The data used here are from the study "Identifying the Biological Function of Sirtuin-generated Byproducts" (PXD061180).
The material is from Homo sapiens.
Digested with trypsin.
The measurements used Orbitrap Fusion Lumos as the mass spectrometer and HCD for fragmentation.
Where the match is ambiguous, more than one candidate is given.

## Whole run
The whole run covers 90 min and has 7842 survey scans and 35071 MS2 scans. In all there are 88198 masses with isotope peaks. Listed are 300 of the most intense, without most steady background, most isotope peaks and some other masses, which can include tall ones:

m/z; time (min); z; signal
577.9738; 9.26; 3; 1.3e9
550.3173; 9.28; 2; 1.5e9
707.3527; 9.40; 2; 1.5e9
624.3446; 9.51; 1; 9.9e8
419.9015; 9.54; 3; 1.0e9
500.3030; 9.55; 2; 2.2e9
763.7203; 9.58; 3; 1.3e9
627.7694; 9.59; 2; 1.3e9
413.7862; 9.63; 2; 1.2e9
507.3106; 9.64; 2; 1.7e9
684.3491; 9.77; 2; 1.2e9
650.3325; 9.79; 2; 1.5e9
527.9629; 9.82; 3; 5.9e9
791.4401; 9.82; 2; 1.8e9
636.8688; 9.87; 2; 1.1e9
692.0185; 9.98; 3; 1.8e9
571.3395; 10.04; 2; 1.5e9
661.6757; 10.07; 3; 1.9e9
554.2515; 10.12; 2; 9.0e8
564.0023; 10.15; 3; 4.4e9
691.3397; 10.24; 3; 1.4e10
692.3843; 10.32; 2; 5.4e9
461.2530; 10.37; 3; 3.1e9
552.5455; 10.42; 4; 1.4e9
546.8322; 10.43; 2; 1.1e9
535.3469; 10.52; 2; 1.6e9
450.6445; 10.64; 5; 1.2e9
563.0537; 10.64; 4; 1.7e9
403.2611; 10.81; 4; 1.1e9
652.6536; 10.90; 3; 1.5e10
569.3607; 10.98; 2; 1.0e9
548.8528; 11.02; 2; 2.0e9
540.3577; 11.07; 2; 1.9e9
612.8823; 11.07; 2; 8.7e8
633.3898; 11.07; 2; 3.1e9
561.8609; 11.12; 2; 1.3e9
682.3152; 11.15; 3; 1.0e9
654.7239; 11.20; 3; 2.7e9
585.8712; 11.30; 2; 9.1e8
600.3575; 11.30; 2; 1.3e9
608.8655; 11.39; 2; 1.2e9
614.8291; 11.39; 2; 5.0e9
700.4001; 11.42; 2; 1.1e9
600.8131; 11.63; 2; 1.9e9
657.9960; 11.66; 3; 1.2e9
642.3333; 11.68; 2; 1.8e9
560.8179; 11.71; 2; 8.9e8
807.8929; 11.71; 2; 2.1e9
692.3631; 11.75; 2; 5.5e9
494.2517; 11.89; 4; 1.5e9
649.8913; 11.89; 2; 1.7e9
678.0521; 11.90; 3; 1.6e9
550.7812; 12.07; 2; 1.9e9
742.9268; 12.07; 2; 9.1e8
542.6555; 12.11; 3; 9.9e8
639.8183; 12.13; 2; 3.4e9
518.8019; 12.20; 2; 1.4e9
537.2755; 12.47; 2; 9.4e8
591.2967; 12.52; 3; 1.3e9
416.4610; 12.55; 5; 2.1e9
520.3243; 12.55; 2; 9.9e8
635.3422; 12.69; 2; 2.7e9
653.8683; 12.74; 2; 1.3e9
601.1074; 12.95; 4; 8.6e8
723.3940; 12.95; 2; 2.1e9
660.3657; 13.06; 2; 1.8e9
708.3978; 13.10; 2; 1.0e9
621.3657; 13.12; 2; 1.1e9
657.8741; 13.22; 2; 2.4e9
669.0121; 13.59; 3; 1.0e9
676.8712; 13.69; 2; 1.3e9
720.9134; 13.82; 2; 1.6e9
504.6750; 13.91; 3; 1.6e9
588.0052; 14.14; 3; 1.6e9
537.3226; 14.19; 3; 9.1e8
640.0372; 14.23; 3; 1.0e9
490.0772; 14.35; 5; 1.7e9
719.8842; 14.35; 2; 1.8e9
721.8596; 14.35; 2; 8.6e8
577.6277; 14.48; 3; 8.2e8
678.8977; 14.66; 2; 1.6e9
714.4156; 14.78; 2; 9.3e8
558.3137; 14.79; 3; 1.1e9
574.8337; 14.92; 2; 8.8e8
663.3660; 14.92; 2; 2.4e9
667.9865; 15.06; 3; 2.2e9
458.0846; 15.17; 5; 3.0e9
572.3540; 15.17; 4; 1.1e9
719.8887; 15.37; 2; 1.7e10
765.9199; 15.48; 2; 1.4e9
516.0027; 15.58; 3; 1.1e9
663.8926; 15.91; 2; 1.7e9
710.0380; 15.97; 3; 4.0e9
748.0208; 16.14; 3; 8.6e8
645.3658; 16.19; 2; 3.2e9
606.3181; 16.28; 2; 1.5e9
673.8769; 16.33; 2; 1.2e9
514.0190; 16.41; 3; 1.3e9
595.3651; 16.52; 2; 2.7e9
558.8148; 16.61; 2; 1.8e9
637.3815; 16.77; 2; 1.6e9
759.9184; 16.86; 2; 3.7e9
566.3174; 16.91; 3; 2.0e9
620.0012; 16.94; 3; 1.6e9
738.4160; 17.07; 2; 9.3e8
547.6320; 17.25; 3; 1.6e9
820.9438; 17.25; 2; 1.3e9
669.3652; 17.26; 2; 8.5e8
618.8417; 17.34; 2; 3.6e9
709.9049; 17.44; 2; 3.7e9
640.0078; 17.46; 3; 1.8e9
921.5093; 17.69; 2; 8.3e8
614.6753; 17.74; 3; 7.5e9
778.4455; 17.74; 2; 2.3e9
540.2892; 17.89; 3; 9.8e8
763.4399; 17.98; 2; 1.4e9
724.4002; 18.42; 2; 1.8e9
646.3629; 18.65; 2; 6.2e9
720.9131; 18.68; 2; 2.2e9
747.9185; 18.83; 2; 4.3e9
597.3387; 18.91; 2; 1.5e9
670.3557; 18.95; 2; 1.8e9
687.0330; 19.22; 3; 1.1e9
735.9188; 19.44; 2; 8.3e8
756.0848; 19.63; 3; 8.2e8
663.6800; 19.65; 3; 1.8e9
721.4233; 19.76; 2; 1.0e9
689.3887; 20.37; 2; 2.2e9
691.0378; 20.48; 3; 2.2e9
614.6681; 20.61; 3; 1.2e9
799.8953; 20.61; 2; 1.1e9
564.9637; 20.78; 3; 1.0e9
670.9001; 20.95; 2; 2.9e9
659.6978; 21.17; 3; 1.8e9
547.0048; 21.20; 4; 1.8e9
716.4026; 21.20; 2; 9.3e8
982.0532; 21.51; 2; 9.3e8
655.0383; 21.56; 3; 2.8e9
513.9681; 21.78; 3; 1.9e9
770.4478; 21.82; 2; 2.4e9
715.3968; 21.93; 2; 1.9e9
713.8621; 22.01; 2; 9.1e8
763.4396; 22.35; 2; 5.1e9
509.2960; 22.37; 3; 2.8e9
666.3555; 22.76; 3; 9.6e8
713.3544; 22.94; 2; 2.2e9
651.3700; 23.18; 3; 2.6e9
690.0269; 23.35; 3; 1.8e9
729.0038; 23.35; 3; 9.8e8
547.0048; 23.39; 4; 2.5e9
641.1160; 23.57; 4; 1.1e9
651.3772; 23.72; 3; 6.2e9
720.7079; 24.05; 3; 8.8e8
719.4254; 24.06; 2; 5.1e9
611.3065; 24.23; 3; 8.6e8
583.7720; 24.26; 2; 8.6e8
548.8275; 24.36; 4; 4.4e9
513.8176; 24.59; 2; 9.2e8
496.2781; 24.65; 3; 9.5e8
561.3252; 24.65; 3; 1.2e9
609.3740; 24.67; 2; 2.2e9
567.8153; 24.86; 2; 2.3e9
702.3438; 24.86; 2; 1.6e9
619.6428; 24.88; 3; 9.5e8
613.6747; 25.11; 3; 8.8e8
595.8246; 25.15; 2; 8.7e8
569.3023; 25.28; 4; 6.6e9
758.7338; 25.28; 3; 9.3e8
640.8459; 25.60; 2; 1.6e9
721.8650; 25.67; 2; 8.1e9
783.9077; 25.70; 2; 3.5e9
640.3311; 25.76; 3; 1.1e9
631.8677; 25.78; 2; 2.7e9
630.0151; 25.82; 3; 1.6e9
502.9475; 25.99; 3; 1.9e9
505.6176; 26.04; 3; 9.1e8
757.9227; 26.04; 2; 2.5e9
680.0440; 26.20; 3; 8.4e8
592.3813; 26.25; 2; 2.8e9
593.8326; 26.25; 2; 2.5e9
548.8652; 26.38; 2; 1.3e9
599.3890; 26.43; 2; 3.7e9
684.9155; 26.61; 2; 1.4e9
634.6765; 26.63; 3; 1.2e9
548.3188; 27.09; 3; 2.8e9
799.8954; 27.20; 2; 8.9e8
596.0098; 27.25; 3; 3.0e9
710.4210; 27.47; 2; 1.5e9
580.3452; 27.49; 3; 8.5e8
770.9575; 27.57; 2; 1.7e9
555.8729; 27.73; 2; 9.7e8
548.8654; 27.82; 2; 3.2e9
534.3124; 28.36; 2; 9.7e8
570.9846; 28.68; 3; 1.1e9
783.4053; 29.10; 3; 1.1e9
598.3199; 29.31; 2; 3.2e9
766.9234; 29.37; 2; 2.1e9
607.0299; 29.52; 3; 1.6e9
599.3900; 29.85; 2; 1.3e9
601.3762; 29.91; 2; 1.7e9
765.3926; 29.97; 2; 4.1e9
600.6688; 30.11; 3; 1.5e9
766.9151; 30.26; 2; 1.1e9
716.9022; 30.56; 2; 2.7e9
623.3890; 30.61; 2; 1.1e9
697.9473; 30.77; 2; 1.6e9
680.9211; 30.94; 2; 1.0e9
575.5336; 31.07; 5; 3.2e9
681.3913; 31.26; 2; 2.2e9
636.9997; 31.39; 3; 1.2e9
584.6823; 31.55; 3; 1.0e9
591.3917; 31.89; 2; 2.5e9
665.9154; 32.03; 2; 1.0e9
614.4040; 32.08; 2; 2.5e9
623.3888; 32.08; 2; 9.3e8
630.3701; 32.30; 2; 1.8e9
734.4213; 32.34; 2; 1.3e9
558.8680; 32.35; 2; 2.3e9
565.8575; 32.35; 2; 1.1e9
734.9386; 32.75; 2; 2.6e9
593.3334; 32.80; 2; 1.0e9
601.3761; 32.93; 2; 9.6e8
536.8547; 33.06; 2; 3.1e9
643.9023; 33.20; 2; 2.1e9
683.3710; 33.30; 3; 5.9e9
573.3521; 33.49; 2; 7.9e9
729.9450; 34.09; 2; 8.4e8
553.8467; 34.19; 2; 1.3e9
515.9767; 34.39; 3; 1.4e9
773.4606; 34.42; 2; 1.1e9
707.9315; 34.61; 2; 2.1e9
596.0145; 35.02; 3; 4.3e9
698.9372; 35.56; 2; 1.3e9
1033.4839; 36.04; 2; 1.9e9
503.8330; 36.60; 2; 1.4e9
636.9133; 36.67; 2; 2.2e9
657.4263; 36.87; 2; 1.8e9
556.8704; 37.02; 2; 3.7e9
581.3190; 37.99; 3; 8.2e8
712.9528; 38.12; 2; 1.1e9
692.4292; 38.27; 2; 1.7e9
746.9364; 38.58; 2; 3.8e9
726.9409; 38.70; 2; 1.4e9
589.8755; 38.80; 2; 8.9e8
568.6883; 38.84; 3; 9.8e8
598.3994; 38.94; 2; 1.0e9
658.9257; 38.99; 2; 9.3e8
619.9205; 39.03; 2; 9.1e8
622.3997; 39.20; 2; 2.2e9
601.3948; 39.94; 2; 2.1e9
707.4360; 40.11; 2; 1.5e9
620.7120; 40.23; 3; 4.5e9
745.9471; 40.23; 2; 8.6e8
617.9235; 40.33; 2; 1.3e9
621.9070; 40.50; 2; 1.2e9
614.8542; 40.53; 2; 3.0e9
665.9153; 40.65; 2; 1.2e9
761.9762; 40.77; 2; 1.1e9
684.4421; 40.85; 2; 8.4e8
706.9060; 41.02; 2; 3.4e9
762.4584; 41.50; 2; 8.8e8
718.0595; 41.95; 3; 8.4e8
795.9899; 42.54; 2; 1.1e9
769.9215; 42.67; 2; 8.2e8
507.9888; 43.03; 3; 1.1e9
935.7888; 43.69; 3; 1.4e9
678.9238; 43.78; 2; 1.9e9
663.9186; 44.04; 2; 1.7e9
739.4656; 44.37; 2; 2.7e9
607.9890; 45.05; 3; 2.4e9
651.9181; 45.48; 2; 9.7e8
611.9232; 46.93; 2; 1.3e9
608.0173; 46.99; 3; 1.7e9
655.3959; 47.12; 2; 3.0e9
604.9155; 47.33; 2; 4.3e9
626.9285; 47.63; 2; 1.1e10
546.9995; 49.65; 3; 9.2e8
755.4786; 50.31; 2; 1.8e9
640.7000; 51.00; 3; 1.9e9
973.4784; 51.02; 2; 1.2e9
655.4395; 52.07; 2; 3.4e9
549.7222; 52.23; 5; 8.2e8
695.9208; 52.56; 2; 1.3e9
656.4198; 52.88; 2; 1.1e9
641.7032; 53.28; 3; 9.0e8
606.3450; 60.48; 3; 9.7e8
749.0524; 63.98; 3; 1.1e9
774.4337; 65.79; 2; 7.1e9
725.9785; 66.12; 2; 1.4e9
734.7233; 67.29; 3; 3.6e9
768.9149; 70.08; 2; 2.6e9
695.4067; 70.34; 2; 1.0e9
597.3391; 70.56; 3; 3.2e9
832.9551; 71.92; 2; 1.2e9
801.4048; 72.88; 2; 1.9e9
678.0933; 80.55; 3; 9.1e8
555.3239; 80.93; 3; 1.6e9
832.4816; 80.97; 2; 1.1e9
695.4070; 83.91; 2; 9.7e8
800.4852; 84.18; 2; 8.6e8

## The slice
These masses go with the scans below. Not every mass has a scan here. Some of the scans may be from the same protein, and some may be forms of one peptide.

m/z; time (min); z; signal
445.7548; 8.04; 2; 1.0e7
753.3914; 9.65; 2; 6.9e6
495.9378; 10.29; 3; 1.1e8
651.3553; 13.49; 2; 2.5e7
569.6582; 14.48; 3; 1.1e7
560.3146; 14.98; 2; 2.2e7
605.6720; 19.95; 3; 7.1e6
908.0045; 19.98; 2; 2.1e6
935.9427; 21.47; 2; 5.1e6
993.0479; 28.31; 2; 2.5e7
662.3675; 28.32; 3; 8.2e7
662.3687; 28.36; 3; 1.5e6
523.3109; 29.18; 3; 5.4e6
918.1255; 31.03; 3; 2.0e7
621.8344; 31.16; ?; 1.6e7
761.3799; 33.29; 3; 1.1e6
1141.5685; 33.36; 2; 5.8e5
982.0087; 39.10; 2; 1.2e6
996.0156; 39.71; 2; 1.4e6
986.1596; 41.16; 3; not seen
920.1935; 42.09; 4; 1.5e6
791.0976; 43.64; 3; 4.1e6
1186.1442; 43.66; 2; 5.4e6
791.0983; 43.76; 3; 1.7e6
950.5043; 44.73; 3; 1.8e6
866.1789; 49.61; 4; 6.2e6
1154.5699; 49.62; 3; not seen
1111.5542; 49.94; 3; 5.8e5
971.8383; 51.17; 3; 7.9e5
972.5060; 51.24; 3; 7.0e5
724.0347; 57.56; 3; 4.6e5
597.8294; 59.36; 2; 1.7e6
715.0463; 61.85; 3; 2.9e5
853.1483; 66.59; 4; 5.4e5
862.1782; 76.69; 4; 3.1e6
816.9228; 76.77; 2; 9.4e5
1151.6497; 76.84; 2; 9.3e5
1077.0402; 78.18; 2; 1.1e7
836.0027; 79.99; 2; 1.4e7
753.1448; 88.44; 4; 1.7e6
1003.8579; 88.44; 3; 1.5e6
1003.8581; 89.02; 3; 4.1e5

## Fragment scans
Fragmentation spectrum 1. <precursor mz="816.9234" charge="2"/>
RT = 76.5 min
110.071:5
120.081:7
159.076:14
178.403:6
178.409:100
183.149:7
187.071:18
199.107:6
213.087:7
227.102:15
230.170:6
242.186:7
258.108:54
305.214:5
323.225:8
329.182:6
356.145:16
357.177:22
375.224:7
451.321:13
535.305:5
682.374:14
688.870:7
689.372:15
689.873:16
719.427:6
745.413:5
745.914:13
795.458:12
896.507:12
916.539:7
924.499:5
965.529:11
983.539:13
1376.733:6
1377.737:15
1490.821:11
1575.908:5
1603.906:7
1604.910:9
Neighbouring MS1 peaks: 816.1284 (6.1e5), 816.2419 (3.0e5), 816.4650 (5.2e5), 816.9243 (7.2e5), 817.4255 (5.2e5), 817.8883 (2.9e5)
Candidate: [+304.2071]-ETFLTSPEELY, likely
From: Activator of 90 kDa heat shock protein ATPase homolog 1 (AHSA1, O95433), if the peptide is right
Ion assignments: 535.305 b2 | 682.374 b3 | 795.458 b4 | 896.507 b5 | 983.539 b6 | 965.529 b6-18 | 120.081 imm. F | 305.214 intact tag

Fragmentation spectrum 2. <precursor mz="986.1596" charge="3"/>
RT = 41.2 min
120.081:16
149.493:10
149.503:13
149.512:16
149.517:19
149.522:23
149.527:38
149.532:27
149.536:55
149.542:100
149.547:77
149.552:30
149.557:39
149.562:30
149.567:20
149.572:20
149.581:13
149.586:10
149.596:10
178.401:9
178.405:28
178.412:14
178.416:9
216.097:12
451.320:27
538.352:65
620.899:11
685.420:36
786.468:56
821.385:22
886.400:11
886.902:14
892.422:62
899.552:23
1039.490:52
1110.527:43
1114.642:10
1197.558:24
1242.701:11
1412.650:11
Candidate: [+304.2071]-EEEEAFASSQSSQGAQSLTFSK[+304.2071], near certain
From: Rab5 GDP/GTP exchange factor (RABGEF1, Q9UJ41)
Ion assignments: 451.320 y1 | 538.352 y2 | 685.420 y3 | 786.468 y4 | 899.552 y5 | 1114.642 y7 | 1242.701 y9 | 821.385 b4 | 892.422 b5 | 1039.490 b6 | 1110.527 b7 | 1197.558 b8 | 1412.650 b10 | 216.097 internal SQ | 120.081 imm. F

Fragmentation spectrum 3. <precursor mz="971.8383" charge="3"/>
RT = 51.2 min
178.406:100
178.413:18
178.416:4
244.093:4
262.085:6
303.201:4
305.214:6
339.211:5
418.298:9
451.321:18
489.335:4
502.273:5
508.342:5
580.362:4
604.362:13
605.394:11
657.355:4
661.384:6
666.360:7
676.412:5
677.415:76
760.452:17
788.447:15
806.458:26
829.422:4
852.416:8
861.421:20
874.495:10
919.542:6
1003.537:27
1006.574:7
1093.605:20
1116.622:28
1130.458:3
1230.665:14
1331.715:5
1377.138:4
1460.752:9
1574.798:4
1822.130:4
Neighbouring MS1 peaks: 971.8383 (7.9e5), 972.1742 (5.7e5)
Candidate: [+304.2071]-IADGVNEINTENM[+15.9949]VSSIEPEK[+304.2071], near certain
From: Tyrosine-protein phosphatase non-receptor type 12 (PTPN12, Q05209)
Ion assignments: 451.321 y1 | 580.362 y2 | 677.415 y3 | 339.211 y3(2+) | 806.458 y4 | 919.542 y5 | 1006.574 y6 | 1093.605 y7 | 418.298 b1 | 489.335 b2 | 604.362 b3 | 661.384 b4 | 760.452 b5 | 874.495 b6 | 1003.537 b7 | 1116.622 b8 | 1230.665 b9 | 1331.715 b10 | 1460.752 b11 | 1574.798 b12 | 788.447 y4-18 | 244.093 internal NE | 262.085 internal NM[+15.9949] | 305.214 intact tag

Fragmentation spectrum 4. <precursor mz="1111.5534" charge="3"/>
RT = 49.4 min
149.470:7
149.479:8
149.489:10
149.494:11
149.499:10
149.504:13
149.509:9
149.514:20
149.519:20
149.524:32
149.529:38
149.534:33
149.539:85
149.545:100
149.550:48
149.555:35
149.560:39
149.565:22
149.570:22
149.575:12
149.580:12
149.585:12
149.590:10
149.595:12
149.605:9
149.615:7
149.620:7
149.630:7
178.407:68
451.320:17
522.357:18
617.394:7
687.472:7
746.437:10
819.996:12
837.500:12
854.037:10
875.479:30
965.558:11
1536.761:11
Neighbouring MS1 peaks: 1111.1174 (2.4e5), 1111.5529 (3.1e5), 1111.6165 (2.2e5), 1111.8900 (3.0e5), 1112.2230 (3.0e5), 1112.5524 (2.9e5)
Candidate: [+304.2071]-QLAEEPM[+15.9949]DTDQGNSM[+15.9949]LSAIQSEVAK[+304.2071], very likely
From: a variant or close relative of Ubiquitin carboxyl-terminal hydrolase isozyme L5 (UCHL5, Q9Y5K5)
Ion assignments: 451.320 y1 | 522.357 y2 | 837.500 y5 | 965.558 y6 | 617.394 b3 | 746.437 b4 | 875.479 b5

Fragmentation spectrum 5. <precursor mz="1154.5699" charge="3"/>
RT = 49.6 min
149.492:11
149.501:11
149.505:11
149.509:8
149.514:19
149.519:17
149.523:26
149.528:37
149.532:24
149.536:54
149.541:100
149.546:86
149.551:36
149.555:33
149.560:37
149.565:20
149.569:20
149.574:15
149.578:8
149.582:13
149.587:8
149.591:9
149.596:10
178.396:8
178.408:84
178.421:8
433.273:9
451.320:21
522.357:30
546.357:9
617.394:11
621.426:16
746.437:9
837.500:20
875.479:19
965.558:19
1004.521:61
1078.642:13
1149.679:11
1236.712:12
Candidate: [+304.2071]-QLAEEEPM[+15.9949]DTDQGNSM[+15.9949]LSAIQSEVAK[+304.2071], near certain
From: Ubiquitin carboxyl-terminal hydrolase isozyme L5 (UCHL5, Q9Y5K5)
Ion assignments: 451.320 y1 | 522.357 y2 | 621.426 y3 | 837.500 y5 | 965.558 y6 | 1078.642 y7 | 1149.679 y8 | 1236.712 y9 | 433.273 b1 | 546.357 b2 | 617.394 b3 | 746.437 b4 | 875.479 b5 | 1004.521 b6

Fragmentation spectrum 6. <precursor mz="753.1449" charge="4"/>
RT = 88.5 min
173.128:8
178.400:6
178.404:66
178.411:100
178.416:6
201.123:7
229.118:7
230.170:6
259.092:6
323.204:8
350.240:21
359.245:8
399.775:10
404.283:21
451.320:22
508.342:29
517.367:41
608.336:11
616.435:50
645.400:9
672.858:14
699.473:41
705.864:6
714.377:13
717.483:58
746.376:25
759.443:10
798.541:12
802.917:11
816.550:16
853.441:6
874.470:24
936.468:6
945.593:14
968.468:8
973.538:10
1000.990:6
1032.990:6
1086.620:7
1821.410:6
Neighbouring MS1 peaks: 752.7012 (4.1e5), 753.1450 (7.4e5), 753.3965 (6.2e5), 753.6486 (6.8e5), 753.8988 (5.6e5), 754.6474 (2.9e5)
Candidate: [+304.2071]-VLVTVEEDDTIM[+15.9949]EELVDNHGK[+304.2071], near certain
From: N-acetylneuraminate-9-phosphate synthase (NANS, Q9NR45)
Ion assignments: 451.320 y1 | 508.342 y2 | 645.400 y3 | 323.204 y3(2+) | 759.443 y4 | 874.470 y5 | 973.538 y6 | 1086.620 y7 | 608.336 y8(2+) | 672.858 y9(2+) | 746.376 y10(2+) | 802.917 y11(2+) | 853.441 y12(2+) | 968.468 y14(2+) | 1032.990 y15(2+) | 404.283 b1 | 517.367 b2 | 616.435 b3 | 717.483 b4 | 816.550 b5 | 945.593 b6 | 714.377 y10-64(2+) | 936.468 y14-64(2+) | 1000.990 y15-64(2+) | 699.473 b4-18 | 798.541 b5-18 | 173.128 internal VT-28 | 201.123 internal VT | 229.118 internal VE | 259.092 internal EE

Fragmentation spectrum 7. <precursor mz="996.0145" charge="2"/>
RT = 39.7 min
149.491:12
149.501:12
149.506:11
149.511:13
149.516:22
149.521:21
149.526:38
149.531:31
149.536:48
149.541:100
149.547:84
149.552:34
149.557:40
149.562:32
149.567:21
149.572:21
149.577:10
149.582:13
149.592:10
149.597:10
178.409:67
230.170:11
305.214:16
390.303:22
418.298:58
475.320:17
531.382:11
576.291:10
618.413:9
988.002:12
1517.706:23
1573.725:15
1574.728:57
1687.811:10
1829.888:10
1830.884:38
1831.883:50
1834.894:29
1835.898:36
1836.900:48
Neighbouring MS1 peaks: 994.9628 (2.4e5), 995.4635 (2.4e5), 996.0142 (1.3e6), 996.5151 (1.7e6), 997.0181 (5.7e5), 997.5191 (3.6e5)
Candidate: [+304.2071]-LGPGQSEIAEELC[+57.0215]QR, toss-up
From: Myomegalin (PDE4DIP, Q5VU43), if the peptide is right
Ion assignments: 576.291 y4 | 1573.725 y14 | 418.298 b1 | 475.320 b2 | 390.303 a1 | 305.214 intact tag

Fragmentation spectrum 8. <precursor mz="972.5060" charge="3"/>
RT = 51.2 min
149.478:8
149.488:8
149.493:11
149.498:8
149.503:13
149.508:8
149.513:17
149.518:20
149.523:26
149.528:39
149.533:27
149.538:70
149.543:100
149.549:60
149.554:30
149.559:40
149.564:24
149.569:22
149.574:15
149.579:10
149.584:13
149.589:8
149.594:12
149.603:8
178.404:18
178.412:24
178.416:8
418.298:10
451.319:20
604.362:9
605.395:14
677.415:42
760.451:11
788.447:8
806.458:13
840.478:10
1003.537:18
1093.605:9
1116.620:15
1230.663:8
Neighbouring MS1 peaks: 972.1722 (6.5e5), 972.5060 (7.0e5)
Candidate: [+304.2071]-IADGVNEINTENM[+15.9949]VSSIEPEK[+304.2071] via the M+2 peak, very likely
From: Tyrosine-protein phosphatase non-receptor type 12 (PTPN12, Q05209)
Ion assignments: 451.319 y1 | 677.415 y3 | 806.458 y4 | 1093.605 y7 | 418.298 b1 | 604.362 b3 | 760.451 b5 | 1003.537 b7 | 1116.620 b8 | 1230.663 b9 | 788.447 y4-18

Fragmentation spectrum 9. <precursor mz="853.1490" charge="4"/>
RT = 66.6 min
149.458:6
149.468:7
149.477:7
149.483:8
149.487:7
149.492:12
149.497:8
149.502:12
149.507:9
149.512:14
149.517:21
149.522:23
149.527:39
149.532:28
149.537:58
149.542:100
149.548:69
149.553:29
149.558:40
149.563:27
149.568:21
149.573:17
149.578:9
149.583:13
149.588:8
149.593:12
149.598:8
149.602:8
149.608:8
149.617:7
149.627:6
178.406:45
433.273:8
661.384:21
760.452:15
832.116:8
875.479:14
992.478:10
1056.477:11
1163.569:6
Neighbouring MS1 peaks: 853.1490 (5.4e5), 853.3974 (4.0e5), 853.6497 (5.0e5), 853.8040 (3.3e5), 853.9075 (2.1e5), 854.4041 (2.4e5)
Candidate: [+304.2071]-QVEVDC[+57.0215]QQC[+57.0215]M[+15.9949]LEILDTAGTEQFTAM[+15.9949]R, toss-up
From: Ras-related protein Rap-1A (RAP1A, P62834), if the peptide is right
Ion assignments: 1056.477 y9 | 433.273 b1 | 661.384 b3 | 760.452 b4 | 875.479 b5 | 1163.569 b7 | 992.478 y9-64

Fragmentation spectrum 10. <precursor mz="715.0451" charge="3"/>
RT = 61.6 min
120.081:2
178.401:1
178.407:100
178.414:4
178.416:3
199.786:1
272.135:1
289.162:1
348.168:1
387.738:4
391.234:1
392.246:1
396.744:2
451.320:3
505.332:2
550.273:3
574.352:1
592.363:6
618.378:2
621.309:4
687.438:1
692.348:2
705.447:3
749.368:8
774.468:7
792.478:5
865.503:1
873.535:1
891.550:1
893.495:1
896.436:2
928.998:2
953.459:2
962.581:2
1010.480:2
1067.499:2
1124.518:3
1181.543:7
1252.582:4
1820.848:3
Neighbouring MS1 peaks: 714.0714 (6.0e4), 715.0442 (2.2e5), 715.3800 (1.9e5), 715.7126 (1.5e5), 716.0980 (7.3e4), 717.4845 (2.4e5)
Candidate: [+304.2071]-SISISVAGGGGGFGAAGGFGGR, near certain
From: Keratin, type II cytoskeletal 2 epidermal (KRT2, P35908) (or a close relative), a common contaminant
Ion assignments: 289.162 y3 | 550.273 y6 | 621.309 y7 | 692.348 y8 | 749.368 y9 | 896.436 y10 | 953.459 y11 | 1010.480 y12 | 1067.499 y13 | 1124.518 y14 | 1181.543 y15 | 1252.582 y16 | 392.246 b1 | 505.332 b2 | 592.363 b3 | 705.447 b4 | 792.478 b5 | 891.550 b6 | 962.581 b7 | 272.135 y3-17 | 574.352 b3-18 | 687.438 b4-18 | 774.468 b5-18 | 873.535 b6-18 | 120.081 imm. F

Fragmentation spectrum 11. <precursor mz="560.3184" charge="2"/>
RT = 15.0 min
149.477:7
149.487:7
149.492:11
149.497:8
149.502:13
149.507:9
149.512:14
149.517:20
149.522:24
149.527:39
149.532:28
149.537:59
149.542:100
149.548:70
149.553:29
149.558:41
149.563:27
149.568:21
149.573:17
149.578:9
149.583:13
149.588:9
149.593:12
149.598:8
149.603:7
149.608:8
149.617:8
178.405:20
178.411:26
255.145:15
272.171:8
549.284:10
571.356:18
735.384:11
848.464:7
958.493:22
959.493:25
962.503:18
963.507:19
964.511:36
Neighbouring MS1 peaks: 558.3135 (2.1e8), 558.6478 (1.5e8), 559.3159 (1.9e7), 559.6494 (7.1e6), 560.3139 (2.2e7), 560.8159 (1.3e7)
Candidate: [+304.2071]-EDVSIPR, very likely
From: Myomegalin (PDE4DIP, Q5VU43)
Ion assignments: 272.171 y2 | 571.356 y5 | 549.284 b2 | 735.384 b4 | 848.464 b5 | 255.145 y2-17

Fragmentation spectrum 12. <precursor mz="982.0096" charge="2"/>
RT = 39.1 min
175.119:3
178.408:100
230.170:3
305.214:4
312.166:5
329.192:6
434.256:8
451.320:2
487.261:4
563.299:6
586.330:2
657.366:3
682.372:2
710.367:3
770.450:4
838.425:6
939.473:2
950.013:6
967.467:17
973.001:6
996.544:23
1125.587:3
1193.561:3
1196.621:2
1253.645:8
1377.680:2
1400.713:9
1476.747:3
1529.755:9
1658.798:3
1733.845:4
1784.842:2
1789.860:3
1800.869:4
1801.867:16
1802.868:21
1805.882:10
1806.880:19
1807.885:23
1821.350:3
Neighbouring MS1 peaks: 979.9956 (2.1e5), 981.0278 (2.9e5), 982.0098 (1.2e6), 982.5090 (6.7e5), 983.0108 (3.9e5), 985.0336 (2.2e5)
Candidate: [+304.2071]-EEFGAEPELAVSAPGR, near certain
From: Galactokinase (GALK1, P51570)
Ion assignments: 175.119 y1 | 329.192 y3 | 487.261 y5 | 586.330 y6 | 657.366 y7 | 770.450 y8 | 996.544 y10 | 1125.587 y11 | 1196.621 y12 | 1253.645 y13 | 1400.713 y14 | 1529.755 y15 | 434.256 b1 | 563.299 b2 | 710.367 b3 | 838.425 b5 | 967.467 b6 | 1193.561 b8 | 1377.680 b10 | 1476.747 b11 | 312.166 y3-17 | 682.372 a3 | 939.473 a6 | 973.001 precursor-18(2+) | 305.214 intact tag

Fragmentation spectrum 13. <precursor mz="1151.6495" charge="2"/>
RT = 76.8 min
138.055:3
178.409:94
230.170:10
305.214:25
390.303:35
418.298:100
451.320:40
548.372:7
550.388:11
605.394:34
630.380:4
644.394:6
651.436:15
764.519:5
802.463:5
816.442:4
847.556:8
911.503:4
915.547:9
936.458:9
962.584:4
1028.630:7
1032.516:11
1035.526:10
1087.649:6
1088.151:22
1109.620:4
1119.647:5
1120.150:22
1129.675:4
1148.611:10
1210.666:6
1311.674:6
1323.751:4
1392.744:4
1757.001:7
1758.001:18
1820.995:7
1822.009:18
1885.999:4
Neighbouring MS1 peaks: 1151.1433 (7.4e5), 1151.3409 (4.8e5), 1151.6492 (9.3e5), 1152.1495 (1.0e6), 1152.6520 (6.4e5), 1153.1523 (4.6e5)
Candidate: [+304.2071]-IPEGTILTM[+15.9949]DM[+15.9949]LTVK[+304.2071], near certain
From: N-acetylneuraminate-9-phosphate synthase (NANS, Q9NR45)
Ion assignments: 451.320 y1 | 550.388 y2 | 651.436 y3 | 764.519 y4 | 418.298 b1 | 644.394 b3 | 802.463 b5 | 915.547 b6 | 1028.630 b7 | 1129.675 b8 | 847.556 y5-64 | 962.584 y6-64 | 1109.620 y7-64 | 1210.666 y8-64 | 1323.751 y9-64 | 1820.995 y14-64 | 390.303 a1 | 1119.647 precursor-64(2+) | 305.214 intact tag

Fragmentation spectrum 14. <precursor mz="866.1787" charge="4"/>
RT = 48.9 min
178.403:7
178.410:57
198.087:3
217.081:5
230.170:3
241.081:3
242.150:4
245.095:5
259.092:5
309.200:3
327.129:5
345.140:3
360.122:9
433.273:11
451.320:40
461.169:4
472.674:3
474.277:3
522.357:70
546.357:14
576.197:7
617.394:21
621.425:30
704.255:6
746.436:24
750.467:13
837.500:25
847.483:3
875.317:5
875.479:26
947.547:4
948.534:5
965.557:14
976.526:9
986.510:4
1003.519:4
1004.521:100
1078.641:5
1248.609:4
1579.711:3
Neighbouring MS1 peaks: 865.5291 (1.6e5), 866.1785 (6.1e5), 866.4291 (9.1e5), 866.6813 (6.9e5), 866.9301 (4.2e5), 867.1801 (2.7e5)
Same neutral mass as scan 5, in a different charge state. Recurring here: that scan's b5, b6, y1, y2, y3, y5, y6 and y7.
Candidate: [+304.2071]-QLAEEEPM[+15.9949]DTDQGNSM[+15.9949]LSAIQSEVAK[+304.2071], near certain
From: Ubiquitin carboxyl-terminal hydrolase isozyme L5 (UCHL5, Q9Y5K5)
Ion assignments: 451.320 y1 | 522.357 y2 | 621.425 y3 | 750.467 y4 | 837.500 y5 | 965.557 y6 | 1078.641 y7 | 433.273 b1 | 546.357 b2 | 617.394 b3 | 746.436 b4 | 875.479 b5 | 1004.521 b6 | 1248.609 b8 | 1579.711 b11 | 947.547 y6-18 | 948.534 y6-17 | 474.277 y6-18(2+) | 986.510 b6-18 | 847.483 a5 | 976.526 a6 | 217.081 internal DT | 241.081 internal EE-18 | 242.150 internal IQ | 245.095 internal PM[+15.9949] | 259.092 internal EE | 327.129 internal TDQ-18 | 345.140 internal TDQ | 360.122 internal PM[+15.9949]D | 461.169 internal PM[+15.9949]DT | 576.197 internal PM[+15.9949]DTD | 704.255 internal PM[+15.9949]DTDQ

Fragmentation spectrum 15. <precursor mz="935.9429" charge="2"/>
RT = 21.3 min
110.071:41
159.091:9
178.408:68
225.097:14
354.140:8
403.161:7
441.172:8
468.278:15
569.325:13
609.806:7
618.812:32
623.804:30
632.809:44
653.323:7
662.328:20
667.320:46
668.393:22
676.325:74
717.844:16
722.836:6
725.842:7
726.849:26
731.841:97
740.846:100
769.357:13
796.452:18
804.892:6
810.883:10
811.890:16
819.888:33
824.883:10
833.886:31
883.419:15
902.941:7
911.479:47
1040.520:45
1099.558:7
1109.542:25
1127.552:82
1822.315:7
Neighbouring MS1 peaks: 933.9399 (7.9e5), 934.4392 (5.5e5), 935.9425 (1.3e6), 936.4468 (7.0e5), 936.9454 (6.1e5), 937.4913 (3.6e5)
Candidate: [+304.2071]-YTVQDESHSEWVS, near certain
From: Small ribosomal subunit protein RACK1 (RACK1, P63244)
Ion assignments: 468.278 b1 | 569.325 b2 | 668.393 b3 | 796.452 b4 | 911.479 b5 | 1040.520 b6 | 1127.552 b7 | 632.809 b8(2+) | 676.325 b9(2+) | 740.846 b10(2+) | 833.886 b11(2+) | 883.419 b12(2+) | 1109.542 b7-18 | 623.804 b8-18(2+) | 667.320 b9-18(2+) | 731.841 b10-18(2+) | 824.883 b11-18(2+) | 1099.558 a7 | 225.097 internal SH | 354.140 internal ESH | 403.161 internal SEW | 441.172 internal ESHS | 110.071 imm. H | 159.091 imm. W

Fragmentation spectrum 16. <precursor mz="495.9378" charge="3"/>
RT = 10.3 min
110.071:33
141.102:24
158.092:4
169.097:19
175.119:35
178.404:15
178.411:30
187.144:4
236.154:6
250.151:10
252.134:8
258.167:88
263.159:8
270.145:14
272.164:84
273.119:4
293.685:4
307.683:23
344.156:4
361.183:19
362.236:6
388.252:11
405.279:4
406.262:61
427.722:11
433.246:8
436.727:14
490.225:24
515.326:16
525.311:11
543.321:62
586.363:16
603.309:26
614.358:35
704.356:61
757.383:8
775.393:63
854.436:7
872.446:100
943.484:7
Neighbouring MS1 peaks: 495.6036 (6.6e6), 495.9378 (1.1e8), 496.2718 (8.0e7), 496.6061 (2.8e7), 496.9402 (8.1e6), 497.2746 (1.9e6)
Candidate: [+304.2071]-THAPATLEADR, near certain
From: Activator of 90 kDa heat shock protein ATPase homolog 1 (AHSA1, O95433)
Ion assignments: 175.119 y1 | 361.183 y3 | 490.225 y4 | 603.309 y5 | 704.356 y6 | 775.393 y7 | 872.446 y8 | 436.727 y8(2+) | 943.484 y9 | 406.262 b1 | 543.321 b2 | 272.164 b2(2+) | 614.358 b3 | 307.683 b3(2+) | 158.092 y1-17 | 273.119 y2-17 | 344.156 y3-17 | 757.383 y7-18 | 854.436 y8-18 | 427.722 y8-18(2+) | 525.311 b2-18 | 263.159 b2-18(2+) | 433.246 b6-18(2+) | 515.326 a2 | 586.363 a3 | 141.102 internal AP-28 | 169.097 internal AP | 252.134 internal PAT-18 | 270.145 internal PAT | 110.071 imm. H

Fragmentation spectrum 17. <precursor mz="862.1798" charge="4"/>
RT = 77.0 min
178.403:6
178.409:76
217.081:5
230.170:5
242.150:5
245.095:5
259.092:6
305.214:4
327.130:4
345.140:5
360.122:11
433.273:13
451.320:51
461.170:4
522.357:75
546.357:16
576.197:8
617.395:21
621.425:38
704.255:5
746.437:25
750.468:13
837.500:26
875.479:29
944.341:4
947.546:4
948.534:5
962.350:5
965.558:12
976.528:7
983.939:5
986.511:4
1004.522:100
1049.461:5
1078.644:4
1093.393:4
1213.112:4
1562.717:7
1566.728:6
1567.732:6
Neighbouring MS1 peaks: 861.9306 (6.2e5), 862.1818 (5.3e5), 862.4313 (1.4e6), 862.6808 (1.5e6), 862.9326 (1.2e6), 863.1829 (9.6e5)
Compared with scan 14, this peptide measures about 16.00 Da lighter. The peaks in common include scan 14's b6, y1, y2, y3, y4, y5, y6 and y7.
Candidate: [+304.2071]-QLAEEEPM[+15.9949]DTDQGNSMLSAIQSEVAK[+304.2071], toss-up / [+304.2071]-QLAEEEPMDTDQGNSM[+15.9949]LSAIQSEVAK[+304.2071], toss-up
From: Ubiquitin carboxyl-terminal hydrolase isozyme L5 (UCHL5, Q9Y5K5)
Ion assignments (best match): 451.320 y1 | 522.357 y2 | 621.425 y3 | 750.468 y4 | 837.500 y5 | 965.558 y6 | 1078.644 y7 | 433.273 b1 | 546.357 b2 | 617.395 b3 | 746.437 b4 | 875.479 b5 | 1004.522 b6 | 947.546 y6-18 | 948.534 y6-17 | 986.511 b6-18 | 976.528 a6 | 217.081 internal DT | 242.150 internal IQ | 245.095 internal PM[+15.9949] | 259.092 internal EE | 327.130 internal TDQ-18 | 345.140 internal TDQ | 360.122 internal PM[+15.9949]D | 461.170 internal PM[+15.9949]DT | 576.197 internal PM[+15.9949]DTD | 704.255 internal PM[+15.9949]DTDQ | 305.214 intact tag

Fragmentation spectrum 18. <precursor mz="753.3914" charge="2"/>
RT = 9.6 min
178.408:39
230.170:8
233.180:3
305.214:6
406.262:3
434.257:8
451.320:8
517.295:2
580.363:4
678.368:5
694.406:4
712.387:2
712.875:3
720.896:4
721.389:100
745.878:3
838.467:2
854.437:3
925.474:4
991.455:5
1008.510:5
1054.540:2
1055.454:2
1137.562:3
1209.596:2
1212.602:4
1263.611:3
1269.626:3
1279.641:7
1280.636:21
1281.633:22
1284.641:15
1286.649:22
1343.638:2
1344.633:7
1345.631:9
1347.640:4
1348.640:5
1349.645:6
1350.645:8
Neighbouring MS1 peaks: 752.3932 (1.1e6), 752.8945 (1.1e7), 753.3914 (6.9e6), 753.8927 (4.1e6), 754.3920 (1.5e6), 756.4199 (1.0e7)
Candidate: [+304.2071]-EM[+15.9949]AC[+57.0215]NEK[+304.2071], very likely
From: N-acetylneuraminate-9-phosphate synthase (NANS, Q9NR45)
Ion assignments: 451.320 y1 | 580.363 y2 | 694.406 y3 | 854.437 y4 | 925.474 y5 | 434.257 b1 | 1055.454 b6 | 1008.510 y6-64 | 517.295 b2-64 | 991.455 b6-64 | 406.262 a1 | 721.389 precursor-64(2+) | 305.214 intact tag

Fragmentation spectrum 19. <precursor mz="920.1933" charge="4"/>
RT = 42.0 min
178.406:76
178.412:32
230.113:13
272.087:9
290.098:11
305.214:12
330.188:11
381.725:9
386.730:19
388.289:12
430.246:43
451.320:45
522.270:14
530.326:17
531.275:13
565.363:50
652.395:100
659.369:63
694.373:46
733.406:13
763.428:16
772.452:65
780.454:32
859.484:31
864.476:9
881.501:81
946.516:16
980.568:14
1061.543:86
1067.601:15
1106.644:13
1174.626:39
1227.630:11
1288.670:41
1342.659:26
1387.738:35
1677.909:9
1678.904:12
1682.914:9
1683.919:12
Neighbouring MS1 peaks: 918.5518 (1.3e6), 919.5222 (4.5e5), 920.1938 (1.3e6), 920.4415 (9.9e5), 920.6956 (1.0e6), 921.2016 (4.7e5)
Candidate: [+304.2071]-PQELSSDLNVGDTSQNSC[+57.0215]VDC[+57.0215]SVTQSNK[+304.2071], near certain
From: Tyrosine-protein phosphatase non-receptor type 12 (PTPN12, Q05209)
Ion assignments: 451.320 y1 | 565.363 y2 | 652.395 y3 | 780.454 y4 | 881.501 y5 | 980.568 y6 | 1067.601 y7 | 1227.630 y8 | 1342.659 y9 | 530.326 b2 | 659.369 b3 | 772.452 b4 | 859.484 b5 | 946.516 b6 | 1061.543 b7 | 1174.626 b8 | 1288.670 b9 | 1387.738 b10 | 763.428 y4-17 | 381.725 y4-18(2+) | 864.476 y5-17 | 230.113 internal TQ | 272.087 internal SSD-18 | 290.098 internal SSD | 305.214 intact tag

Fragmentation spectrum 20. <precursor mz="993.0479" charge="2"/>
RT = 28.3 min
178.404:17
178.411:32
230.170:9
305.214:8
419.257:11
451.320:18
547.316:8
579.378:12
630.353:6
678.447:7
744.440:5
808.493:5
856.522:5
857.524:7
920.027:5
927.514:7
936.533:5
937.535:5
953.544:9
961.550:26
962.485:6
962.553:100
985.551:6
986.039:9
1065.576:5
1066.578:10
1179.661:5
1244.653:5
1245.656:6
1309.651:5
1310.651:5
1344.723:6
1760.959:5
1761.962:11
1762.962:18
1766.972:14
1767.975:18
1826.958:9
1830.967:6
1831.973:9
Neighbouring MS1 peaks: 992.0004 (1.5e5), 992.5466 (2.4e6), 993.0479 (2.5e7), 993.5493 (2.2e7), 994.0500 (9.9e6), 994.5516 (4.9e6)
Candidate: [+304.2071]-NQM[+15.9949]LIEEEVQK[+304.2071], very likely
From: Ubiquitin carboxyl-terminal hydrolase isozyme L5 (UCHL5, Q9Y5K5)
Ion assignments: 451.320 y1 | 579.378 y2 | 678.447 y3 | 936.533 y5 | 1065.576 y6 | 419.257 b1 | 547.316 b2 | 630.353 b3-64 | 856.522 b5-64 | 305.214 intact tag | 937.535 y5 isotope

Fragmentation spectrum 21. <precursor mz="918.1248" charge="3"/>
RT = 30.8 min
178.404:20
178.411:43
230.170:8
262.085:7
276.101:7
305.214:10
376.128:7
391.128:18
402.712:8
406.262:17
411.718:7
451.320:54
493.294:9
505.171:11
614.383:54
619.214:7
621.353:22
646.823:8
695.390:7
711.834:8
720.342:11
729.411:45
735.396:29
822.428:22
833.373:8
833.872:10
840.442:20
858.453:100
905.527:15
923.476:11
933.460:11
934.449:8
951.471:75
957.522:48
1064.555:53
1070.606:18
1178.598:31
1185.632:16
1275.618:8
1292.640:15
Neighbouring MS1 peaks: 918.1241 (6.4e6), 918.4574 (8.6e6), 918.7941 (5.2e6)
Candidate: [+304.2071]-TSQNSELNNM[+15.9949]QDLVEDYK[+304.2071], near certain
From: Keratin, type II cytoskeletal 2 epidermal (KRT2, P35908) (or a close relative), a common contaminant
Ion assignments: 451.320 y1 | 614.383 y2 | 729.411 y3 | 858.453 y4 | 957.522 y5 | 1070.606 y6 | 1185.632 y7 | 406.262 b1 | 493.294 b2 | 621.353 b3 | 735.396 b4 | 822.428 b5 | 951.471 b6 | 1064.555 b7 | 1178.598 b8 | 1292.640 b9 | 840.442 y4-18 | 933.460 b6-18 | 934.449 b6-17 | 1275.618 b9-17 | 923.476 a6 | 262.085 internal NM[+15.9949] | 276.101 internal M[+15.9949]Q | 376.128 internal NNM[+15.9949] | 391.128 internal M[+15.9949]QD | 505.171 internal NM[+15.9949]QD | 305.214 intact tag

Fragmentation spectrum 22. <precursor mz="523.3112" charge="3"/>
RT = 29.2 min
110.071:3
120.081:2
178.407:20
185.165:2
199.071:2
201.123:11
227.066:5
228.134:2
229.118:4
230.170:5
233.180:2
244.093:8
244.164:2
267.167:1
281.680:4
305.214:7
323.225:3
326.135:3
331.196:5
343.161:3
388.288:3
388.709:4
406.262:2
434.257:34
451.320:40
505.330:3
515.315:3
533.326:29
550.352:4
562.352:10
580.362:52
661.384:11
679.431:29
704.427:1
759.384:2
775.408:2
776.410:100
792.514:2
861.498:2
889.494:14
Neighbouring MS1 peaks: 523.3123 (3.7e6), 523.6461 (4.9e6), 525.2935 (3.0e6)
Candidate: [+304.2071]-EVQDIVEK[+304.2071], near certain
From: Rab5 GDP/GTP exchange factor (RABGEF1, Q9UJ41)
Ion assignments: 451.320 y1 | 580.362 y2 | 679.431 y3 | 792.514 y4 | 434.257 b1 | 533.326 b2 | 661.384 b3 | 776.410 b4 | 889.494 b5 | 562.352 y2-18 | 281.680 y2-18(2+) | 515.315 b2-18 | 759.384 b4-17 | 406.262 a1 | 505.330 a2 | 861.498 a5 | 201.123 internal DI-28 | 228.134 internal VQ | 229.118 internal DI | 244.093 internal QD | 343.161 internal VQD | 305.214 intact tag

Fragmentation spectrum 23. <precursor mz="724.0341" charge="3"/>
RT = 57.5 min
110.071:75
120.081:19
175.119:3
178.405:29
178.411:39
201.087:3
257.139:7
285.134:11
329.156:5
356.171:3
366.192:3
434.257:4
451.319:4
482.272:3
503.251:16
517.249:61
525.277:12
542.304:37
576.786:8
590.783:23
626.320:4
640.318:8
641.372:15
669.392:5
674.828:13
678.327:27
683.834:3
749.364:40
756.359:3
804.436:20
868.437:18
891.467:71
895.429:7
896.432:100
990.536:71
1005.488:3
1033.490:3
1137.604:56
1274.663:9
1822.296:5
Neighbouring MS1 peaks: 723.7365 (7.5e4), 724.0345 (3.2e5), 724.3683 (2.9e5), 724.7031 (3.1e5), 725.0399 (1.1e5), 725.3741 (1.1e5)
Candidate: [+304.2071]-EEDAFHFVSYVPVNGR, near certain
From: Ubiquitin carboxyl-terminal hydrolase isozyme L5 (UCHL5, Q9Y5K5)
Ion assignments: 175.119 y1 | 542.304 y5 | 641.372 y6 | 804.436 y7 | 891.467 y8 | 990.536 y9 | 1137.604 y10 | 1274.663 y11 | 434.257 b1 | 678.327 b3 | 749.364 b4 | 896.432 b5 | 1033.490 b6 | 517.249 b6(2+) | 590.783 b7(2+) | 640.318 b8(2+) | 683.834 b9(2+) | 329.156 y3-17 | 525.277 y5-17 | 674.828 b9-18(2+) | 756.359 b10-18(2+) | 868.437 a5 | 257.139 internal FH-28 | 285.134 internal FH | 356.171 internal AFH | 110.071 imm. H | 120.081 imm. F

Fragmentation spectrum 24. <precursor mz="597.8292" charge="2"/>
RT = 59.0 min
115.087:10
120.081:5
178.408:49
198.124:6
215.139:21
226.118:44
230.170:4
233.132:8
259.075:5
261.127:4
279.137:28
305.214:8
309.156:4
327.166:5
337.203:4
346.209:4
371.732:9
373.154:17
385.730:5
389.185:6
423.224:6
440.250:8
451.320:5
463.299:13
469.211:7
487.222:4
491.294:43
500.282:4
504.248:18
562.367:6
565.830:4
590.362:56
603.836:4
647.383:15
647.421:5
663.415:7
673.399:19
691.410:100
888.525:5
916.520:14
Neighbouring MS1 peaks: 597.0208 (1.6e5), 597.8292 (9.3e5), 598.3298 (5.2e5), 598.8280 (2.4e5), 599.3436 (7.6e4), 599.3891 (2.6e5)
Candidate: [+304.2071]-WVTPQM[+15.9949]L, very likely
From: Rab5 GDP/GTP exchange factor (RABGEF1, Q9UJ41)
Ion assignments: 279.137 y2 | 504.248 y4 | 491.294 b1 | 590.362 b2 | 691.410 b3 | 916.520 b5 | 215.139 y2-64 | 261.127 y2-18 | 389.185 y3-18 | 440.250 y4-64 | 487.222 y4-17 | 673.399 b3-18 | 463.299 a1 | 562.367 a2 | 663.415 a3 | 888.525 a5 | 565.830 precursor-64(2+) | 198.124 internal PQ-28 | 226.118 internal PQ | 309.156 internal TPQ-18 | 327.166 internal TPQ | 373.154 internal PQM[+15.9949] | 305.214 intact tag

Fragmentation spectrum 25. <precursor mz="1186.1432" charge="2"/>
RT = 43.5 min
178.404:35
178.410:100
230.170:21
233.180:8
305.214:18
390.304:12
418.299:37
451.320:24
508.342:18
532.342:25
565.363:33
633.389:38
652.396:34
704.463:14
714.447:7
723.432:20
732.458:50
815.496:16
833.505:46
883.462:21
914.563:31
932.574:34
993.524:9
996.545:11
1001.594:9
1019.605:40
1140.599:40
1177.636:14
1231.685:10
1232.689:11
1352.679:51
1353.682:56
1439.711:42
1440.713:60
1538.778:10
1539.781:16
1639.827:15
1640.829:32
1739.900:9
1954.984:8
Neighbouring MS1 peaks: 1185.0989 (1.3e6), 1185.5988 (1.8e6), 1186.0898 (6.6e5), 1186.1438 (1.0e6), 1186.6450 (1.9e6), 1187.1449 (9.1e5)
Candidate: [+304.2071]-LNTVTVSPDGSLC[+57.0215]ASGGK[+304.2071], near certain
From: Small ribosomal subunit protein RACK1 (RACK1, P63244)
Ion assignments: 451.320 y1 | 508.342 y2 | 565.363 y3 | 652.396 y4 | 723.432 y5 | 883.462 y6 | 996.545 y7 | 1140.599 y9 | 1352.679 y11 | 1439.711 y12 | 1538.778 y13 | 1639.827 y14 | 418.299 b1 | 532.342 b2 | 633.389 b3 | 732.458 b4 | 833.505 b5 | 932.574 b6 | 1019.605 b7 | 1231.685 b9 | 714.447 b4-18 | 815.496 b5-18 | 914.563 b6-18 | 1001.594 b7-18 | 390.304 a1 | 704.463 a4 | 1177.636 precursor-17(2+) | 305.214 intact tag | 1232.689 b9 isotope | 1353.682 y11 isotope | 1440.713 y12 isotope | 1539.781 y13 isotope

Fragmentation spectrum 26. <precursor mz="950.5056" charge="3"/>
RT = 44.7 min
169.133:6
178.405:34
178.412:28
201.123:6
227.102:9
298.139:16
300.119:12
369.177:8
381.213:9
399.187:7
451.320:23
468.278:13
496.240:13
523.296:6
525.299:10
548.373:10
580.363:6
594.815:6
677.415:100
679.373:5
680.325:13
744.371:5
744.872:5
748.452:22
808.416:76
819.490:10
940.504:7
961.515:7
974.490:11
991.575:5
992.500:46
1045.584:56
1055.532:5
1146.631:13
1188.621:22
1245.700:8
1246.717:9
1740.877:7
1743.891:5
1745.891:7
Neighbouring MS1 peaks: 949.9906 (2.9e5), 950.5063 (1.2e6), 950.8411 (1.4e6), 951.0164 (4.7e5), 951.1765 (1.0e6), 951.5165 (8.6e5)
Candidate: [+304.2071]-YGPGEPSPVSETVVTPEAAPEK[+304.2071], near certain
From: Neural cell adhesion molecule L1 (L1CAM, P32004)
Ion assignments: 451.320 y1 | 580.363 y2 | 677.415 y3 | 748.452 y4 | 819.490 y5 | 1045.584 y7 | 523.296 y7(2+) | 1146.631 y8 | 1245.700 y9 | 468.278 b1 | 525.299 b2 | 679.373 b4 | 808.416 b5 | 992.500 b7 | 1188.621 b9 | 974.490 b7-18 | 201.123 internal TV | 227.102 internal EP | 298.139 internal PEA | 369.177 internal PEAA | 381.213 internal PSPV | 399.187 internal TPEA

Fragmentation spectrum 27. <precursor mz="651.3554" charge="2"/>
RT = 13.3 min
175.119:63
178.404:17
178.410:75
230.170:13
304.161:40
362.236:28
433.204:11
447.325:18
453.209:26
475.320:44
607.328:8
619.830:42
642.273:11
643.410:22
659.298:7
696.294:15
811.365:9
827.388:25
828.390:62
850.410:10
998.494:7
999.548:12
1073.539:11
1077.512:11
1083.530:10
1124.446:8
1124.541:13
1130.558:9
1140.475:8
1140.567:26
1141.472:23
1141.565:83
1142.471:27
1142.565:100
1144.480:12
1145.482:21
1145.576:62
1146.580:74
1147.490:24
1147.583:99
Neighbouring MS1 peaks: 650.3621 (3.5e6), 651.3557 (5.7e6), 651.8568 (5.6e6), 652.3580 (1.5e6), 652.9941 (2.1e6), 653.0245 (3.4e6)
Candidate: [+304.2071]-GIPAPEEER, near certain
From: Activator of 90 kDa heat shock protein ATPase homolog 1 (AHSA1, O95433)
Ion assignments: 175.119 y1 | 304.161 y2 | 433.204 y3 | 659.298 y5 | 827.388 y7 | 362.236 b1 | 475.320 b2 | 643.410 b4 | 642.273 y5-17 | 447.325 a2

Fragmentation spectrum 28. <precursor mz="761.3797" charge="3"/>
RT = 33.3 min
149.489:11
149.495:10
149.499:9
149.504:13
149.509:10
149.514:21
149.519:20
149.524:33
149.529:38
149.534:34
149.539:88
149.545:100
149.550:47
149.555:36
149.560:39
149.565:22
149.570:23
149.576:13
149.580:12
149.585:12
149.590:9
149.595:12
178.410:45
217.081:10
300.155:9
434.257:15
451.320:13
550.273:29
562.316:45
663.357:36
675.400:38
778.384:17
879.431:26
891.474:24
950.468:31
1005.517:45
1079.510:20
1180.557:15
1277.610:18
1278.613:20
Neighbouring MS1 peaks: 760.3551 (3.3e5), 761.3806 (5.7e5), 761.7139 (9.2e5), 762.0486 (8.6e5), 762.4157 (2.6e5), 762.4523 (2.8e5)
Candidate: [+304.2071]-EQISENPTEATDIGFGNR, near certain
From: Tyrosine-protein phosphatase non-receptor type 12 (PTPN12, Q05209)
Ion assignments: 550.273 y5 | 663.357 y6 | 778.384 y7 | 879.431 y8 | 950.468 y9 | 1079.510 y10 | 1180.557 y11 | 1277.610 y12 | 434.257 b1 | 562.316 b2 | 675.400 b3 | 891.474 b5 | 1005.517 b6 | 1278.613 y12 isotope

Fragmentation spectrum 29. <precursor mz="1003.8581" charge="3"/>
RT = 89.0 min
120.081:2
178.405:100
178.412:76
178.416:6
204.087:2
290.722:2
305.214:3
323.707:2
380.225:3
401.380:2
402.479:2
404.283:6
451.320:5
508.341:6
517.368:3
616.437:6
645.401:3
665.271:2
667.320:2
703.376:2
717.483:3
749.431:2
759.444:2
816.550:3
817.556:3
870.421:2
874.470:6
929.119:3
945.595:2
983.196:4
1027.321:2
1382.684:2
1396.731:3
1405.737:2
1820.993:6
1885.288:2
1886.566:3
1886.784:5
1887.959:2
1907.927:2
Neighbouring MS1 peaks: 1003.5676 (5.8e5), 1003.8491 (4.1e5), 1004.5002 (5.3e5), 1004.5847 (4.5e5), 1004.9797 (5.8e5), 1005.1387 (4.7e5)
The same neutral mass as scan 6, at another charge. Recurring here: that scan's b4, b5, b6, y1, y2, y3, y4 and y5.
Candidate: [+304.2071]-VLVTVEEDDTIM[+15.9949]EELVDNHGK[+304.2071], near certain
From: N-acetylneuraminate-9-phosphate synthase (NANS, Q9NR45)
Ion assignments: 451.320 y1 | 508.341 y2 | 645.401 y3 | 759.444 y4 | 380.225 y4(2+) | 874.470 y5 | 404.283 b1 | 517.368 b2 | 616.437 b3 | 717.483 b4 | 816.550 b5 | 945.595 b6 | 1405.737 b10 | 305.214 intact tag | 817.556 b5 isotope

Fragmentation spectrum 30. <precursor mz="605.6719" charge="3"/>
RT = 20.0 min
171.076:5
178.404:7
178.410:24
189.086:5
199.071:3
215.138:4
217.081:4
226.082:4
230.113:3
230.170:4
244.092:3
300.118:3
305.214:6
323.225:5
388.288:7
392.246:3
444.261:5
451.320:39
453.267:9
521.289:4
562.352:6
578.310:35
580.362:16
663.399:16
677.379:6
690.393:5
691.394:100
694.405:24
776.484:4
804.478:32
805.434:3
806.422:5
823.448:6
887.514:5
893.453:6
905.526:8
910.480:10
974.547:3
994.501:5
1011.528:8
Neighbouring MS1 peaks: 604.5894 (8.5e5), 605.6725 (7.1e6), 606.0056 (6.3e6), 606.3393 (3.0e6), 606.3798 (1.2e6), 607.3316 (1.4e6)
Candidate: [+304.2071]-SEGLITSENEK[+304.2071], near certain
From: Tyrosine-protein phosphatase non-receptor type 12 (PTPN12, Q05209)
Ion assignments: 451.320 y1 | 580.362 y2 | 694.405 y3 | 823.448 y4 | 910.480 y5 | 1011.528 y6 | 392.246 b1 | 521.289 b2 | 578.310 b3 | 691.394 b4 | 804.478 b5 | 905.526 b6 | 562.352 y2-18 | 677.379 y3-17 | 805.434 y4-18 | 806.422 y4-17 | 893.453 y5-17 | 994.501 y6-17 | 887.514 b6-18 | 974.547 b7-18 | 663.399 a4 | 776.484 a5 | 171.076 internal TS-18 | 189.086 internal TS | 199.071 internal SE-18 | 215.138 internal IT | 217.081 internal SE | 226.082 internal EN-18 | 244.092 internal EN | 305.214 intact tag

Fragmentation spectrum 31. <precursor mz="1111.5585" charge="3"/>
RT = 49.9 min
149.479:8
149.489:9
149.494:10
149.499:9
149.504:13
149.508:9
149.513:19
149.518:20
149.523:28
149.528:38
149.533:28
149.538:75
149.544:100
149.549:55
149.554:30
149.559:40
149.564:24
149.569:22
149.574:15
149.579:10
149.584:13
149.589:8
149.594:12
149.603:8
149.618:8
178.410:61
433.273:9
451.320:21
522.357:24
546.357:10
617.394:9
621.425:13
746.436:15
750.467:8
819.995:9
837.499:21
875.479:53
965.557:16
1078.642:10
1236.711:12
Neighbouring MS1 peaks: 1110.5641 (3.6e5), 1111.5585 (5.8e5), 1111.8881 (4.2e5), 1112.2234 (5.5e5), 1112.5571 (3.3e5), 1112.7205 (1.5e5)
The same precursor as scan 4 and at about the same time. Shared peaks include scan 4's b3, b4, b5, y1, y2, y5 and y6.
Candidate: [+304.2071]-QLAEEPM[+15.9949]DTDQGNSM[+15.9949]LSAIQSEVAK[+304.2071], near certain
From: a variant or close relative of Ubiquitin carboxyl-terminal hydrolase isozyme L5 (UCHL5, Q9Y5K5)
Ion assignments: 451.320 y1 | 522.357 y2 | 621.425 y3 | 750.467 y4 | 837.499 y5 | 965.557 y6 | 1078.642 y7 | 1236.711 y9 | 433.273 b1 | 546.357 b2 | 617.394 b3 | 746.436 b4 | 875.479 b5

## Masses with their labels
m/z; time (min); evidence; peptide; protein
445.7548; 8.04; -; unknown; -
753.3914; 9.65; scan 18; [+304.2071]-EM[+15.9949]AC[+57.0215]NEK[+304.2071]; NANS
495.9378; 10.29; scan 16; [+304.2071]-THAPATLEADR; AHSA1
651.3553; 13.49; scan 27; [+304.2071]-GIPAPEEER; AHSA1
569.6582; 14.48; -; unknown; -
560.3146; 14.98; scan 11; [+304.2071]-EDVSIPR; PDE4DIP
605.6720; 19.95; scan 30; [+304.2071]-SEGLITSENEK[+304.2071]; PTPN12
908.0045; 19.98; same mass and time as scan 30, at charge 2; [+304.2071]-SEGLITSENEK[+304.2071]; PTPN12
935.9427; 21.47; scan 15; [+304.2071]-YTVQDESHSEWVS; RACK1
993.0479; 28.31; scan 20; [+304.2071]-NQM[+15.9949]LIEEEVQK[+304.2071]; UCHL5
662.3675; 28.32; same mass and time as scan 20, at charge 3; [+304.2071]-NQM[+15.9949]LIEEEVQK[+304.2071]; UCHL5
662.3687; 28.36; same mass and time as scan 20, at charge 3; [+304.2071]-NQM[+15.9949]LIEEEVQK[+304.2071]; UCHL5
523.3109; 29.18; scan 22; [+304.2071]-EVQDIVEK[+304.2071]; RABGEF1
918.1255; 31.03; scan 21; [+304.2071]-TSQNSELNNM[+15.9949]QDLVEDYK[+304.2071]; KRT2 (or a close relative), a contaminant
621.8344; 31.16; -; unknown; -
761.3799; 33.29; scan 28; [+304.2071]-EQISENPTEATDIGFGNR; PTPN12
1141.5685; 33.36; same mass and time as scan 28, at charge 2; [+304.2071]-EQISENPTEATDIGFGNR; PTPN12
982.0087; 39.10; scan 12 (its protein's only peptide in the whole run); [+304.2071]-EEFGAEPELAVSAPGR; GALK1 (rests on one peptide)
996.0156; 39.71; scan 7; [+304.2071]-LGPGQSEIAEELC[+57.0215]QR (uncertain); PDE4DIP, if the peptide is right
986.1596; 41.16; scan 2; [+304.2071]-EEEEAFASSQSSQGAQSLTFSK[+304.2071]; RABGEF1
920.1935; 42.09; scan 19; [+304.2071]-PQELSSDLNVGDTSQNSC[+57.0215]VDC[+57.0215]SVTQSNK[+304.2071]; PTPN12
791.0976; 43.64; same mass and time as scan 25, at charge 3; [+304.2071]-LNTVTVSPDGSLC[+57.0215]ASGGK[+304.2071]; RACK1
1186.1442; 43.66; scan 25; [+304.2071]-LNTVTVSPDGSLC[+57.0215]ASGGK[+304.2071]; RACK1
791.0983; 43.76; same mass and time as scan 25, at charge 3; [+304.2071]-LNTVTVSPDGSLC[+57.0215]ASGGK[+304.2071]; RACK1
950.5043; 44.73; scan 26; [+304.2071]-YGPGEPSPVSETVVTPEAAPEK[+304.2071]; L1CAM
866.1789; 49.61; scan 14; [+304.2071]-QLAEEEPM[+15.9949]DTDQGNSM[+15.9949]LSAIQSEVAK[+304.2071]; UCHL5
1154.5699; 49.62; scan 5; [+304.2071]-QLAEEEPM[+15.9949]DTDQGNSM[+15.9949]LSAIQSEVAK[+304.2071]; UCHL5
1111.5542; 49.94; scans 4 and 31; [+304.2071]-QLAEEPM[+15.9949]DTDQGNSM[+15.9949]LSAIQSEVAK[+304.2071]; a variant or close relative of UCHL5
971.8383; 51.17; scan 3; [+304.2071]-IADGVNEINTENM[+15.9949]VSSIEPEK[+304.2071]; PTPN12
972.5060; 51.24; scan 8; [+304.2071]-IADGVNEINTENM[+15.9949]VSSIEPEK[+304.2071] via the M+2 peak; PTPN12
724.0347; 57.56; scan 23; [+304.2071]-EEDAFHFVSYVPVNGR; UCHL5
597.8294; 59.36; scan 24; [+304.2071]-WVTPQM[+15.9949]L; RABGEF1
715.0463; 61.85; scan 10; [+304.2071]-SISISVAGGGGGFGAAGGFGGR; KRT2 (or a close relative), a contaminant
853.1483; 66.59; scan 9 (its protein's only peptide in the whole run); [+304.2071]-QVEVDC[+57.0215]QQC[+57.0215]M[+15.9949]LEILDTAGTEQFTAM[+15.9949]R (uncertain); RAP1A, if the peptide is right (rests on one peptide)
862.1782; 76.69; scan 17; [+304.2071]-QLAEEEPM[+15.9949]DTDQGNSMLSAIQSEVAK[+304.2071] (site uncertain); UCHL5
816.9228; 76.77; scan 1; [+304.2071]-ETFLTSPEELY (uncertain); AHSA1, if the peptide is right
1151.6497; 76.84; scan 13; [+304.2071]-IPEGTILTM[+15.9949]DM[+15.9949]LTVK[+304.2071]; NANS
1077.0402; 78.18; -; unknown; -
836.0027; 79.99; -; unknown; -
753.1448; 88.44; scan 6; [+304.2071]-VLVTVEEDDTIM[+15.9949]EELVDNHGK[+304.2071]; NANS
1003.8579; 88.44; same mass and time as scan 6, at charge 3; [+304.2071]-VLVTVEEDDTIM[+15.9949]EELVDNHGK[+304.2071]; NANS
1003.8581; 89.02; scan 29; [+304.2071]-VLVTVEEDDTIM[+15.9949]EELVDNHGK[+304.2071]; NANS

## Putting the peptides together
- Scans 2, 22 and 24: 3 peptides of Rab5 GDP/GTP exchange factor (RABGEF1, Q9UJ41). These scans cover residues 64-85, 247-253 and 448-455 of its 491 residues.
- Scans 3, 8, 19, 28 and 30: 4 peptides of Tyrosine-protein phosphatase non-receptor type 12 (PTPN12, Q05209). These scans cover residues 309-329, 478-505, 713-723 and 748-765 of its 780 residues.
- Scans 4, 5, 14, 17, 20, 23 and 31: 4 peptides of Ubiquitin carboxyl-terminal hydrolase isozyme L5 (UCHL5, Q9Y5K5) or of its close relatives.
- Scans 6, 13, 18 and 29: 3 peptides of N-acetylneuraminate-9-phosphate synthase (NANS, Q9NR45). These scans cover residues 284-290, 301-315 and 335-355 of its 359 residues.
- Scans 10 and 21: 2 peptides of Keratin, type II cytoskeletal 2 epidermal (KRT2, P35908), a common contaminant. These scans cover residues 71-92 and 248-265 of its 639 residues.
- Scans 15 and 25: 2 peptides of Small ribosomal subunit protein RACK1 (RACK1, P63244). These scans cover residues 140-152 and 195-212 of its 317 residues.
- Scans 16 and 27: 2 peptides of Activator of 90 kDa heat shock protein ATPase homolog 1 (AHSA1, O95433). These scans cover residues 236-246 and 306-314 of its 338 residues. Scan 1 may belong here too.